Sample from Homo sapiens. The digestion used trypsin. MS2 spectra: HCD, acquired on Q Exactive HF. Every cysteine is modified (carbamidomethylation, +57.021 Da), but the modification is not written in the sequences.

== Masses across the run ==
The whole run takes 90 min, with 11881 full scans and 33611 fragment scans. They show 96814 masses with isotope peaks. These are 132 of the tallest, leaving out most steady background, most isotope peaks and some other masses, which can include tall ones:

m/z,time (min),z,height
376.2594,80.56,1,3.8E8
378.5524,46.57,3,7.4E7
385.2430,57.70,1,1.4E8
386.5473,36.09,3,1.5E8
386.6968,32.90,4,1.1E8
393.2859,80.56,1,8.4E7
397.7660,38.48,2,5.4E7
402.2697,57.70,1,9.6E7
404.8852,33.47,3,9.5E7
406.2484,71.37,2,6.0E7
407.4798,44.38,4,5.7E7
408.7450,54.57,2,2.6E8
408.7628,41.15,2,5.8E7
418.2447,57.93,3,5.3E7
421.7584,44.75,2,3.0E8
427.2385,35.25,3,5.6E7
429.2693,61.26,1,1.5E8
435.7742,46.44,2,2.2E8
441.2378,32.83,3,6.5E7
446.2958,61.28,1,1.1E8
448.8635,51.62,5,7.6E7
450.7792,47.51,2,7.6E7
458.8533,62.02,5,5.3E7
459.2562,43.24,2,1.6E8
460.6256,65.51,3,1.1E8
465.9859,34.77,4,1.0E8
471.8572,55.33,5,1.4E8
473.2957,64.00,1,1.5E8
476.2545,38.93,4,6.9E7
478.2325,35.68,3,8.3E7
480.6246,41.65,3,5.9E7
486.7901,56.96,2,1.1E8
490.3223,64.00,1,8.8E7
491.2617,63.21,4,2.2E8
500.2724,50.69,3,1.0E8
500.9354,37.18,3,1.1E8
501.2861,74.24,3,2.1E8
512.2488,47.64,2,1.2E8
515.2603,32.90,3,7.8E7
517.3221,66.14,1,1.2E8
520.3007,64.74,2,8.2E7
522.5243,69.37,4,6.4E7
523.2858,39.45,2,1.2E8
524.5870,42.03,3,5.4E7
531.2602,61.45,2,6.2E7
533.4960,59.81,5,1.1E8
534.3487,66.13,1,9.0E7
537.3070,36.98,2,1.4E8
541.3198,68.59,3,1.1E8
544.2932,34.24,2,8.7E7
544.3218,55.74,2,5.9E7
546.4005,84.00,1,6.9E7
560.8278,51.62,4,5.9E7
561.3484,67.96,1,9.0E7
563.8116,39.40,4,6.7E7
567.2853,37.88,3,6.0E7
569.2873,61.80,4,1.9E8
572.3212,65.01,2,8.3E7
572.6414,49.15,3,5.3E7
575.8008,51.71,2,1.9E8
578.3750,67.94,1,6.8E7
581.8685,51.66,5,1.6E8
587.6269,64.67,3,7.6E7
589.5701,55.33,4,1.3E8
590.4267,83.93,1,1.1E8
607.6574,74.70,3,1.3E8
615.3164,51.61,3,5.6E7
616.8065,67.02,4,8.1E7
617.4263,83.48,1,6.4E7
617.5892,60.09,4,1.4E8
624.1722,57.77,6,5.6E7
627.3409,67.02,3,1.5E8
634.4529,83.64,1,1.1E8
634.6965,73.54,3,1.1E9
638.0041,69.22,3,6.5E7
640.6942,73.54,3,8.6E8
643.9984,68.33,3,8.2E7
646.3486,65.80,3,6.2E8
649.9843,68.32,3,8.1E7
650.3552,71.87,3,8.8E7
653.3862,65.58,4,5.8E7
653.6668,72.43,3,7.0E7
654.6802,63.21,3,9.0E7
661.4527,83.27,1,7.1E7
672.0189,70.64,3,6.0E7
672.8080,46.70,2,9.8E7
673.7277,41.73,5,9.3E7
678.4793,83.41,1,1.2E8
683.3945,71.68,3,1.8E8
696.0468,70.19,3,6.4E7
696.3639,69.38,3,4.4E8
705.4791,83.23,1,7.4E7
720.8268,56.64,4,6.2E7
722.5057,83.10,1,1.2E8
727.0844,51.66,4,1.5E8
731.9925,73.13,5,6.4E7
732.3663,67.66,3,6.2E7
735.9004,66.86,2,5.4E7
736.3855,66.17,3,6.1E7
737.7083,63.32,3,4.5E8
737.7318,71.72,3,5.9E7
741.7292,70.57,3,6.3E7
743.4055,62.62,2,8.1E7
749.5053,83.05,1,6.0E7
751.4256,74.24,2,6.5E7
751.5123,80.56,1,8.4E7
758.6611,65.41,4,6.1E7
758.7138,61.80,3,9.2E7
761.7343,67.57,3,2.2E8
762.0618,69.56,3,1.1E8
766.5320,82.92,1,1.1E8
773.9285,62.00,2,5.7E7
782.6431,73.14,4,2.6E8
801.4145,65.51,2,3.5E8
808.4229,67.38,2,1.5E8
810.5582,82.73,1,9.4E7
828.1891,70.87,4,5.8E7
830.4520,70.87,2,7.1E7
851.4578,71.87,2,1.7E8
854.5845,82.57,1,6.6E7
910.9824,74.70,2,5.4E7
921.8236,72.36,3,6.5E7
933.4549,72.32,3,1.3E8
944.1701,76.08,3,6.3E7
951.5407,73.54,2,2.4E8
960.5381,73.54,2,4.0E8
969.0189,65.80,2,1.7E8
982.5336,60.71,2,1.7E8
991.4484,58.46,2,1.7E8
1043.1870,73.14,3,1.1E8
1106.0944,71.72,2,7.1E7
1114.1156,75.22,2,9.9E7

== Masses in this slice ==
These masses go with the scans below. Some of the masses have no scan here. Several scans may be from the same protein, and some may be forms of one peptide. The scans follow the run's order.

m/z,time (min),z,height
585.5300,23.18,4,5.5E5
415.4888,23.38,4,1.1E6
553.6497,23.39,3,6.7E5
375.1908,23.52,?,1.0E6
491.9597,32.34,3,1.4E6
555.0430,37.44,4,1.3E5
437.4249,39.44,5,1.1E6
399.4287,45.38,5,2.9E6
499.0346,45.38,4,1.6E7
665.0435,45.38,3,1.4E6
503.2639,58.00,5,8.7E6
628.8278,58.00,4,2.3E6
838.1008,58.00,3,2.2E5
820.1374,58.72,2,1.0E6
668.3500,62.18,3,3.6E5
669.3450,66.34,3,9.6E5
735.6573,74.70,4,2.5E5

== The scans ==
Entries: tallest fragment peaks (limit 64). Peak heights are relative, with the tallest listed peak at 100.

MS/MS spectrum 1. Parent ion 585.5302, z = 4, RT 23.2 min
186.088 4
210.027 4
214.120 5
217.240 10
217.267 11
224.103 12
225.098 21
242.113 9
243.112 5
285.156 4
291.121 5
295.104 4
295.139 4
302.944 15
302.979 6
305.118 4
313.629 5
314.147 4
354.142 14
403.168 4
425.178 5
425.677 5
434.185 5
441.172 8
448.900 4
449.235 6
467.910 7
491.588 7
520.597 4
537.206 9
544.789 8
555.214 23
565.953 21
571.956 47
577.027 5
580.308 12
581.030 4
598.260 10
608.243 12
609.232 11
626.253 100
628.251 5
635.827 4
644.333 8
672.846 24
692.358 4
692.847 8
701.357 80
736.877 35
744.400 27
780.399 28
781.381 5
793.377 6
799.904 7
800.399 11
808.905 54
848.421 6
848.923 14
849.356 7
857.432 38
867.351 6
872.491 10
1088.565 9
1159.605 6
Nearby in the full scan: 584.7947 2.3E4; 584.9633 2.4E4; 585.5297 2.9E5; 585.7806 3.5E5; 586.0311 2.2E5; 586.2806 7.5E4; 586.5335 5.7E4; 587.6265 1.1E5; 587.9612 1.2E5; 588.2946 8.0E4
Candidates:
1. SHESNAPGSAGGQASEKPREGTGK (confidence 99%)
From: Mitotic deacetylase-associated SANT domain protein (MIDEAS, Q6PJG2)
Peak annotations: {"int NA": 186.088, "int PGS-H2O": 224.103, "b(2)": 225.098, "int PGS": 242.113, "b(6)-NH3^2+": 305.118, "b(6)^2+": 313.629, "int AGGQ": 314.147, "b(3)": 354.142, "b(9)-H2O^2+": 425.178, "b(9)-NH3^2+": 425.677, "b(9)^2+": 434.185, "b(4)": 441.172, "y(13)^3+": 448.900, "y(13)^3+ 13C": 449.235, "y(14)^3+": 467.910, "y(15)^3+": 491.588, "y(16)^3+": 520.597, "b(5)-H2O": 537.206, "y(10)^2+": 544.789, "b(5)": 555.214, "y(18)^3+": 571.956, "y(11)^2+": 580.308, "precursor-H2O^4+": 581.030, "a(6)": 598.260, "b(6)-H2O": 608.243, "b(6)-NH3": 609.232, "b(6)": 626.253, "y(12)-NH3^2+": 635.827, "y(12)^2+": 644.333, "y(13)^2+": 672.846, "y(14)-H2O^2+": 692.358, "y(14)-NH3^2+": 692.847, "y(14)^2+": 701.357, "y(15)^2+": 736.877, "y(7)": 744.400, "y(16)^2+": 780.399, "y(17)-H2O^2+": 799.904, "y(17)-NH3^2+": 800.399, "y(17)^2+": 808.905, "y(18)-H2O^2+": 848.421, "y(18)-NH3^2+": 848.923, "b(9)-H2O": 849.356, "y(18)^2+": 857.432, "b(9)": 867.351, "y(8)": 872.491, "y(10)": 1088.565, "y(11)": 1159.605}

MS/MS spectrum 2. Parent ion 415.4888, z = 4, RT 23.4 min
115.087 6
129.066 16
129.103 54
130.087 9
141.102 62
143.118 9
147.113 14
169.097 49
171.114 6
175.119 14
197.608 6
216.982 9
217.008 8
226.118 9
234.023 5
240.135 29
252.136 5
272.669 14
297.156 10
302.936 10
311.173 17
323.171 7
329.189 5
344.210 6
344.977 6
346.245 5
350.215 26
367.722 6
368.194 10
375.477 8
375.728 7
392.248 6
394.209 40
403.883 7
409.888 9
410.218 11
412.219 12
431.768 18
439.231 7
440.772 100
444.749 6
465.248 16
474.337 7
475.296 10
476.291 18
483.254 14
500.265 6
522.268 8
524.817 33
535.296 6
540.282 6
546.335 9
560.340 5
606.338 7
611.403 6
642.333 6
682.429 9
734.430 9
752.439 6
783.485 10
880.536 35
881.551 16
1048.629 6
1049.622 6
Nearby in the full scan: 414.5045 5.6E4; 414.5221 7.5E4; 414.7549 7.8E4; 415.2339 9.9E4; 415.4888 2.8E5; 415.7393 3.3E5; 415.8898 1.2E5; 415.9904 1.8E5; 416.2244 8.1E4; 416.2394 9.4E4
Candidates:
1. GAPAAATAPAPTAHKAKK (confidence 99%)
From: Histone H1.10 (H1-10, Q92522)
Peak annotations: {"b(2)": 129.066, "y(1)-H2O": 129.103, "y(1)-NH3": 130.087, "int AP-CO": 141.102, "y(1)": 147.113, "int AP": 169.097, "b(3)": 226.118, "int APA": 240.135, "b(4)": 297.156, "int APAA": 311.173, "y(3)": 346.245, "y(10)^3+": 350.215, "b(5)": 368.194, "y(7)^2+": 392.248, "int PAAAT": 412.219, "y(8)-H2O^2+": 431.768, "b(6)": 439.231, "y(8)^2+": 440.772, "y(4)": 474.337, "y(9)^2+": 476.291, "int PAAATA": 483.254, "b(7)-H2O": 522.268, "y(10)^2+": 524.817, "int PTAHK": 535.296, "b(7)": 540.282, "y(11)^2+": 560.340, "int PTAHKA": 606.338, "y(5)": 611.403, "y(7)": 783.485, "y(8)": 880.536, "y(10)": 1048.629}

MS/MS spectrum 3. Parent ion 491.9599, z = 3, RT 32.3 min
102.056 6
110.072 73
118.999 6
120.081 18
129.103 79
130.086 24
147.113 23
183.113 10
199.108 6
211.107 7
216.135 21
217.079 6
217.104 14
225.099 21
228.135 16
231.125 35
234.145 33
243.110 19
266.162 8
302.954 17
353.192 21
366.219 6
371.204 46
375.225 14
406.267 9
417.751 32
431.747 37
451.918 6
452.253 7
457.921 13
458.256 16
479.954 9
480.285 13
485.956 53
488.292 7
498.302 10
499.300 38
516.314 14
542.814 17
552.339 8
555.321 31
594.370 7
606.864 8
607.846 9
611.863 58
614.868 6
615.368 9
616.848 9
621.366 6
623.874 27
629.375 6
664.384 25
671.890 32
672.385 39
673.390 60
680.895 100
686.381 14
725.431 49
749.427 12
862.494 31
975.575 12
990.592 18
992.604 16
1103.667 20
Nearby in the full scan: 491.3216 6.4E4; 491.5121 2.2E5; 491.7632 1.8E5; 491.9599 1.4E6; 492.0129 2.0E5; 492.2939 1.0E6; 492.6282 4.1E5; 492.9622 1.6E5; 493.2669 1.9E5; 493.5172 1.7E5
Candidates:
1. INVRIEHIKHSK (confidence 99%)
From: Large ribosomal subunit protein eL21 (RPL21, P46778)
Peak annotations: {"imm(E)": 102.056, "imm(H)": 110.072, "y(1)-H2O": 129.103, "y(1)-NH3": 130.086, "y(1)": 147.113, "b(2)-NH3": 211.107, "y(2)-H2O": 216.135, "int HS": 225.099, "b(2)": 228.135, "y(2)": 234.145, "int KH": 266.162, "y(3)-H2O": 353.192, "y(6)-H2O^2+": 366.219, "y(3)": 371.204, "y(6)^2+": 375.225, "b(7)^2+": 431.747, "precursor-H2O^3+": 485.956, "b(8)^2+": 488.292, "int VRIE": 498.302, "y(4)": 499.300, "b(9)^2+": 552.339, "y(5)-H2O": 594.370, "b(10)-H2O^2+": 611.863, "y(10)-H2O^2+": 614.868, "y(10)-H2O^2+ 13C": 615.368, "y(10)^2+": 623.874, "b(11)^2+": 664.384, "y(11)-H2O^2+": 671.890, "y(11)-NH3^2+": 672.385, "y(11)^2+": 680.895, "b(6)": 725.431, "b(7)": 862.494, "b(8)": 975.575, "b(9)": 1103.667}

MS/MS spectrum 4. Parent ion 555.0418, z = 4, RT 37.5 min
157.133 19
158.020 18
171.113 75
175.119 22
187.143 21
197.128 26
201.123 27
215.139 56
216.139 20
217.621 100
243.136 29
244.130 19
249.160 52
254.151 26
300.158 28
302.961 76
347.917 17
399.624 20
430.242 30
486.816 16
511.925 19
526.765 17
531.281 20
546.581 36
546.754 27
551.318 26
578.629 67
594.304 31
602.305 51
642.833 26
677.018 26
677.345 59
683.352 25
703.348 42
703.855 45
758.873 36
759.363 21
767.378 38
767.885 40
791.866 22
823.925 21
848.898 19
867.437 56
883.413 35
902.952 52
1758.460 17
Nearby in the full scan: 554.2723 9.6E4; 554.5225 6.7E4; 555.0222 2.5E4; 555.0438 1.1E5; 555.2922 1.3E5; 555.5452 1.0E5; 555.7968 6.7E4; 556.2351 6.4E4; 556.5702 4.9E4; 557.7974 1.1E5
Candidates:
1. AVELASLQNAKDGSGSEEKRK (confidence 90%)
From: Mitotic deacetylase-associated SANT domain protein (MIDEAS, Q6PJG2)
Peak annotations: {"b(2)": 171.113, "b(3)": 300.158, "y(14)^3+": 511.925, "y(16)^3+": 578.629, "y(17)^3+": 602.305, "y(13)^2+": 703.348, "y(13)^2+ 13C": 703.855, "y(14)-NH3^2+": 758.873, "y(14)^2+": 767.378, "y(14)^2+ 13C": 767.885, "y(15)^2+": 823.925, "y(16)^2+": 867.437, "y(17)^2+": 902.952}

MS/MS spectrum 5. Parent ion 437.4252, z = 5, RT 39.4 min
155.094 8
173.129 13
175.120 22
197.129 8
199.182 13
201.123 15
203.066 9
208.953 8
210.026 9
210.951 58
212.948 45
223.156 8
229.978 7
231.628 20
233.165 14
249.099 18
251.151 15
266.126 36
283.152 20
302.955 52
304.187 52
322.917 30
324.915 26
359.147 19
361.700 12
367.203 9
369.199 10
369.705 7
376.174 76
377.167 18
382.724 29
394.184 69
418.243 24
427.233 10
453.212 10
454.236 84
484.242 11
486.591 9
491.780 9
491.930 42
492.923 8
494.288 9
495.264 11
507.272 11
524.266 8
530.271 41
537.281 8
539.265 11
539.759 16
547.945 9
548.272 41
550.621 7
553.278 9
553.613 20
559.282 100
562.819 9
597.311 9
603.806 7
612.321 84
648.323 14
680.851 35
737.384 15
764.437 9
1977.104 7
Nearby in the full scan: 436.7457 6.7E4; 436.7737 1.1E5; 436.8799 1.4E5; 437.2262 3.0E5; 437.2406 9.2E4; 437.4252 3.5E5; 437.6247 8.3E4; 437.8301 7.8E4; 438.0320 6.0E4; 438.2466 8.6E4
Candidates:
1. HQQLSDLHKQNMDIYRR via the M+1 peak (confidence 90%)
From: RNA-binding protein 5 (RBM5, P52756)
Peak annotations: {"int LS-CO": 173.129, "y(1)": 175.120, "int LS": 201.123, "int SD": 203.066, "int LH-CO": 223.156, "b(2)-NH3": 249.099, "int LH": 251.151, "b(2)": 266.126, "y(4)^2+": 304.187, "y(5)^2+": 361.700, "b(3)-H2O": 376.174, "b(3)": 394.184, "int SDLH": 453.212, "y(10)^3+": 454.236, "y(7)^2+": 484.242, "y(11)^3+": 491.930, "y(3)": 494.288, "b(4)": 507.272, "y(12)^3+": 530.271, "y(8)-H2O^2+": 539.265, "y(8)-NH3^2+": 539.759, "y(8)^2+": 548.272, "y(13)^3+": 559.282, "y(9)-NH3^2+": 603.806, "y(9)^2+": 612.321, "y(10)^2+": 680.851, "y(11)^2+": 737.384}

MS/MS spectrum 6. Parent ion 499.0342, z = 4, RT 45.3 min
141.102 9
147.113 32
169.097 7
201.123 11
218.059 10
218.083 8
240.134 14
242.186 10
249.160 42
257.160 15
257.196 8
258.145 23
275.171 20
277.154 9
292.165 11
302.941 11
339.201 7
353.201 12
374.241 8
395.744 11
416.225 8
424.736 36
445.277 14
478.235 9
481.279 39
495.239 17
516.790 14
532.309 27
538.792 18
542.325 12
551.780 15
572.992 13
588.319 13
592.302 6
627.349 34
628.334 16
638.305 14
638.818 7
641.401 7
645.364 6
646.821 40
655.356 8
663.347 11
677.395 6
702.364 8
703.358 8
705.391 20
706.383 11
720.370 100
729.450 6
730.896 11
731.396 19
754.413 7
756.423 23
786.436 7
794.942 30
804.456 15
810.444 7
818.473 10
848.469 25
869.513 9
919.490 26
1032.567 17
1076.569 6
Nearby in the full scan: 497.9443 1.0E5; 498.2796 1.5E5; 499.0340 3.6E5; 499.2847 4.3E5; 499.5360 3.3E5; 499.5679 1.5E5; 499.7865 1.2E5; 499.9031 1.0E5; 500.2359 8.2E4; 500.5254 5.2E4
Candidates:
1. IYKKGDIVDIKGMGTVQK (confidence 99%)
From: Large ribosomal subunit protein eL21 (RPL21, P46778)
Peak annotations: {"y(1)": 147.113, "int TV": 201.123, "int IK": 242.186, "a(2)": 249.160, "y(2)-H2O": 257.160, "int KK": 257.196, "y(2)-NH3": 258.145, "y(2)": 275.171, "b(2)": 277.154, "int YK": 292.165, "b(6)^2+": 353.201, "y(3)": 374.241, "y(8)-NH3^2+": 416.225, "y(8)^2+": 424.736, "y(9)^2+": 481.279, "b(9)^2+": 516.790, "y(5)": 532.309, "y(10)^2+": 538.792, "y(16)^3+": 572.992, "y(11)^2+": 588.319, "y(17)^3+": 627.349, "y(6)": 663.347, "a(6)": 677.395, "y(7)-H2O": 702.364, "b(6)": 705.391, "y(7)": 720.370, "y(14)^2+": 730.896, "y(14)^2+ 13C": 731.396, "y(15)-NH3^2+": 786.436, "y(15)^2+": 794.942, "b(15)^2+": 810.444, "b(7)": 818.473, "y(8)": 848.469, "b(9)": 1032.567, "y(10)": 1076.569}

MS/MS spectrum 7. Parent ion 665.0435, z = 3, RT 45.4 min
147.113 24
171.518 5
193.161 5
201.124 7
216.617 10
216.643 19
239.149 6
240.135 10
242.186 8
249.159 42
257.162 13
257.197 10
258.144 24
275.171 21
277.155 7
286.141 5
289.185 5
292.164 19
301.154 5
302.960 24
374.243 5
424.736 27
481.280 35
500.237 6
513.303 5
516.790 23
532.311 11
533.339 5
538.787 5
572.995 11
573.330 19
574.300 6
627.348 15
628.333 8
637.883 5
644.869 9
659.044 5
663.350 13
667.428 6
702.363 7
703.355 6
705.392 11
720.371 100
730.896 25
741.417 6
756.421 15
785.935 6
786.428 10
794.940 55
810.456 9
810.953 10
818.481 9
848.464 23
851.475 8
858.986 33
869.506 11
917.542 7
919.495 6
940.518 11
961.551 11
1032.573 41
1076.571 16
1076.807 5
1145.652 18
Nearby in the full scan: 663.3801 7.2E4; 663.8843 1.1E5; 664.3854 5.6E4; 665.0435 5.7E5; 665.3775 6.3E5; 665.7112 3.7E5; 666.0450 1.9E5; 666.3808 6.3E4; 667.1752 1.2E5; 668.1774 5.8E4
Same neutral mass as scan 6, in a different charge state and at about the same time. Shared peaks include that scan's y(8)^2+, y(9)^2+, y(10), y(10)^2+, y(14)^2+, y(15)^2+, y(16)^3+ and y(17)^3+.
Candidates:
1. IYKKGDIVDIKGMGTVQK (confidence 99%)
From: Large ribosomal subunit protein eL21 (RPL21, P46778)
Peak annotations: {"y(1)": 147.113, "int TV": 201.124, "int IK": 242.186, "a(2)": 249.159, "y(2)-H2O": 257.162, "int KK": 257.197, "y(2)-NH3": 258.144, "y(2)": 275.171, "b(2)": 277.155, "int GDI": 286.141, "int YK": 292.164, "y(3)": 374.243, "y(8)^2+": 424.736, "y(9)^2+": 481.280, "b(9)^2+": 516.790, "y(5)": 532.311, "b(4)": 533.339, "y(10)^2+": 538.787, "y(16)^3+": 572.995, "b(10)^2+": 573.330, "y(17)^3+": 627.348, "y(12)^2+": 644.869, "precursor-H2O^3+": 659.044, "y(6)": 663.350, "y(7)-H2O": 702.363, "y(7)-NH3": 703.355, "b(6)": 705.392, "y(7)": 720.371, "y(14)^2+": 730.896, "y(15)-H2O^2+": 785.935, "y(15)-NH3^2+": 786.428, "y(15)^2+": 794.940, "b(15)^2+": 810.456, "b(15)^2+ 13C": 810.953, "b(7)": 818.481, "y(8)": 848.464, "b(16)-NH3^2+": 851.475, "y(16)^2+": 858.986, "b(8)": 917.542, "y(17)^2+": 940.518, "y(9)": 961.551, "b(9)": 1032.573, "y(10)": 1076.571, "b(10)": 1145.652}

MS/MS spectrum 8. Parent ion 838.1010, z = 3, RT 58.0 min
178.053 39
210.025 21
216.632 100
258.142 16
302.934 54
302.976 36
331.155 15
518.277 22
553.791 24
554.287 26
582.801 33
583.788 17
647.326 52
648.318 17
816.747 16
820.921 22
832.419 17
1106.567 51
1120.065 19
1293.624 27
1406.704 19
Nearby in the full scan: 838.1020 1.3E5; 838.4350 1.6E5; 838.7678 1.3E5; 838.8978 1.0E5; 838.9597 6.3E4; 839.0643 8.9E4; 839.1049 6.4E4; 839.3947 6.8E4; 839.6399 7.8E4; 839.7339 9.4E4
Candidates:
1. HRLVNACLAEELPHIHAFEQK (confidence 90%)
From: BolA-like protein 2 (BOLA2, Q9H3K6)
Peak annotations: {"y(2)-NH3": 258.142, "b(9)^2+": 518.277, "y(9)^2+": 553.791, "b(10)^2+": 582.801, "b(11)^2+": 647.326, "b(14)^2+": 820.921, "precursor-NH3^3+": 832.419, "y(9)": 1106.567, "b(11)": 1293.624, "b(12)": 1406.704}

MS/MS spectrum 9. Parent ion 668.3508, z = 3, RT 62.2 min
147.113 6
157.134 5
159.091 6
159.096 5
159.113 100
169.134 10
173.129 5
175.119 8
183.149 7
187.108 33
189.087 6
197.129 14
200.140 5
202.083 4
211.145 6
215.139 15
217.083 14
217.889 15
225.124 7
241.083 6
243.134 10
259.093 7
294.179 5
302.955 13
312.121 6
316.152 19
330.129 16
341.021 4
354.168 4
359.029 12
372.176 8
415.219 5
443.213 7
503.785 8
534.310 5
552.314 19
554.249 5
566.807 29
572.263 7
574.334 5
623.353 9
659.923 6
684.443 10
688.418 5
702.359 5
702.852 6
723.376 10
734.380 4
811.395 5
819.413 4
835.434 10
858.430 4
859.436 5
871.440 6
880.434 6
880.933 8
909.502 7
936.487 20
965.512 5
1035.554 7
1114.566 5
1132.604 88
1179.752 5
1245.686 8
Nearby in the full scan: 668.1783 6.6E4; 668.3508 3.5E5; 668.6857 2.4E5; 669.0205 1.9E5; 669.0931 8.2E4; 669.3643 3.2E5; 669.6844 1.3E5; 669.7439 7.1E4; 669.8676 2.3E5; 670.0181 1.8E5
Candidates:
1. SVELEEALPVTTAEGMAKK (confidence 99%)
From: Histone H1.10 (H1-10, Q92522)
Peak annotations: {"y(1)": 147.113, "a(2)": 159.113, "int PV-CO": 169.134, "int LP-CO": 183.149, "b(2)": 187.108, "int PV": 197.129, "int AK": 200.140, "int LP": 211.145, "int EL-CO": 215.139, "int EL-H2O": 225.124, "int EE-H2O": 241.083, "int EL": 243.134, "int EE": 259.093, "int EEA-H2O": 312.121, "b(3)": 316.152, "int EEA": 330.129, "int ELE-H2O": 354.168, "int ELE": 372.176, "int LEEA": 443.213, "y(5)": 534.310, "y(11)^2+": 566.807, "y(12)^2+": 623.353, "y(14)^2+": 723.376, "y(7)": 734.380, "y(8)": 835.434, "b(8)": 871.440, "y(9)": 936.487, "y(10)": 1035.554, "y(11)": 1132.604, "y(12)": 1245.686}

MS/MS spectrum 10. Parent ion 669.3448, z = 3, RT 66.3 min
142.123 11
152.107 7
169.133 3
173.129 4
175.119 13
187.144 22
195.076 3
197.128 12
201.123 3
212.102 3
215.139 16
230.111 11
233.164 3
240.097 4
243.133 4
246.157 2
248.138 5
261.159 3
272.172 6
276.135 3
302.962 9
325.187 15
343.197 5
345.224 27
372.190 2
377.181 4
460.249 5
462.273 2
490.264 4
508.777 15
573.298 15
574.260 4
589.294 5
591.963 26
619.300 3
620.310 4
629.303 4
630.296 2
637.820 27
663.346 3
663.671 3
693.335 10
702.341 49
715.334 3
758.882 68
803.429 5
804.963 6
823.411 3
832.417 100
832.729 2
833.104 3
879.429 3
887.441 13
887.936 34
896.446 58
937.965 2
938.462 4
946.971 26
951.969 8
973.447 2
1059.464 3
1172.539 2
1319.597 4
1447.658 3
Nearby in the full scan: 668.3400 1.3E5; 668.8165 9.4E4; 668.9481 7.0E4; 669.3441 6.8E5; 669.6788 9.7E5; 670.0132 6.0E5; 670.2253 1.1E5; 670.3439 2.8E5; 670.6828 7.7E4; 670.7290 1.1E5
Candidates:
1. LTQFLEEEGRTLEDVAR (confidence 99%)
From: Coiled-coil domain-containing protein 8 (CCDC8, Q9H0W5)
Peak annotations: {"y(1)": 175.119, "a(2)": 187.144, "b(2)-H2O": 197.128, "int TQ-H2O": 212.102, "b(2)": 215.139, "int TQ": 230.111, "int FL-CO": 233.164, "int LE": 243.133, "y(2)": 246.157, "int QF-CO": 248.138, "int FL": 261.159, "int QF": 276.135, "b(3)-H2O": 325.187, "b(3)": 343.197, "y(3)": 345.224, "int TQF": 377.181, "y(4)": 460.249, "a(4)": 462.273, "b(4)": 490.264, "y(9)^2+": 508.777, "y(10)^2+": 573.298, "y(5)": 589.294, "y(11)-NH3^2+": 629.303, "y(11)^2+": 637.820, "precursor-H2O^3+": 663.346, "precursor-NH3^3+": 663.671, "y(12)-H2O^2+": 693.335, "y(12)^2+": 702.341, "y(13)^2+": 758.882, "y(7)": 803.429, "y(14)-H2O^2+": 823.411, "y(14)^2+": 832.417, "y(15)-H2O^2+": 887.441, "y(15)-NH3^2+": 887.936, "y(15)^2+": 896.446, "y(16)-H2O^2+": 937.965, "y(16)-NH3^2+": 938.462, "y(16)^2+": 946.971, "b(8)-NH3": 973.447}

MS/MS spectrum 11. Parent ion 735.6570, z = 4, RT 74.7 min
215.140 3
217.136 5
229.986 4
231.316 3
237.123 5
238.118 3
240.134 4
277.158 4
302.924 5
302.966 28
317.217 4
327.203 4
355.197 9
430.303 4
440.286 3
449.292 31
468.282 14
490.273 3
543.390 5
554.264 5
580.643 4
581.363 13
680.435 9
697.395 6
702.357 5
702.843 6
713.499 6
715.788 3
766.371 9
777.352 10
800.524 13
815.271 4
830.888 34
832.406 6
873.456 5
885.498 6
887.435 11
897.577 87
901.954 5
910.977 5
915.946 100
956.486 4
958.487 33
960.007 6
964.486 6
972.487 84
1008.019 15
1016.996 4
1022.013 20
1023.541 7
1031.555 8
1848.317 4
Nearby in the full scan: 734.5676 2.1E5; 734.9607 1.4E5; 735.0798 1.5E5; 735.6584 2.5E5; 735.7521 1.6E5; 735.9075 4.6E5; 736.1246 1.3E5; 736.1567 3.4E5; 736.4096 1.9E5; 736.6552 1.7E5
Candidates:
1. RAFSEADMERPLQELGLVPSAVLIVAK (confidence 90%)
From: UBX domain-containing protein 1 (UBXN1, Q04323)
Peak annotations: {"y(3)": 317.217, "int VPSA": 355.197, "y(4)": 430.303, "y(9)-H2O^2+": 440.286, "y(9)^2+": 449.292, "int PSAVL": 468.282, "y(5)": 543.390, "b(14)^3+": 554.264, "int PSAVLI": 581.363, "y(7)": 713.499, "b(13)^2+": 766.371, "b(7)": 777.352, "y(8)": 800.524, "b(14)^2+": 830.888, "b(15)^2+": 887.435, "y(9)": 897.577, "b(16)^2+": 915.946, "b(17)^2+": 972.487, "b(18)^2+": 1022.013}

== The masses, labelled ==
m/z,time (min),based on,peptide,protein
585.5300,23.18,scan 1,SHESNAPGSAGGQASEKPREGTGK,MIDEAS
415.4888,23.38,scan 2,GAPAAATAPAPTAHKAKK,H1-10
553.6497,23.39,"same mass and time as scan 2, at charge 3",GAPAAATAPAPTAHKAKK,H1-10
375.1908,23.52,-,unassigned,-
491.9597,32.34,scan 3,INVRIEHIKHSK,RPL21
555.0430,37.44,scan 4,AVELASLQNAKDGSGSEEKRK,MIDEAS
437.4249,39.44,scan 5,HQQLSDLHKQNMDIYRR via the M+1 peak,RBM5
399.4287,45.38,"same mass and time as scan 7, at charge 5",IYKKGDIVDIKGMGTVQK,RPL21
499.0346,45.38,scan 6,IYKKGDIVDIKGMGTVQK,RPL21
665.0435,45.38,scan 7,IYKKGDIVDIKGMGTVQK,RPL21
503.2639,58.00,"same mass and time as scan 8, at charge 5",HRLVNACLAEELPHIHAFEQK,BOLA2
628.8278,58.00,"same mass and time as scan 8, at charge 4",HRLVNACLAEELPHIHAFEQK,BOLA2
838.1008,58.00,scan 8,HRLVNACLAEELPHIHAFEQK,BOLA2
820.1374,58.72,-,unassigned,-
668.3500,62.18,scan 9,SVELEEALPVTTAEGMAKK,H1-10
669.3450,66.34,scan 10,LTQFLEEEGRTLEDVAR,CCDC8
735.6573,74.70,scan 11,RAFSEADMERPLQELGLVPSAVLIVAK,UBXN1

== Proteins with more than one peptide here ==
- Scans 1 and 4: 2 peptides of Mitotic deacetylase-associated SANT domain protein (MIDEAS, Q6PJG2). These scans cover residues 473-493 and 988-1011 of its 1045 residues.
- Scans 2 and 9: 2 peptides of Histone H1.10 (H1-10, Q92522). These scans cover residues 2-20 and 129-146 of its 213 residues.
- Scans 3, 6 and 7: 2 peptides of Large ribosomal subunit protein eL21 (RPL21, P46778). These scans cover residues 33-50 and 89-100 of its 160 residues.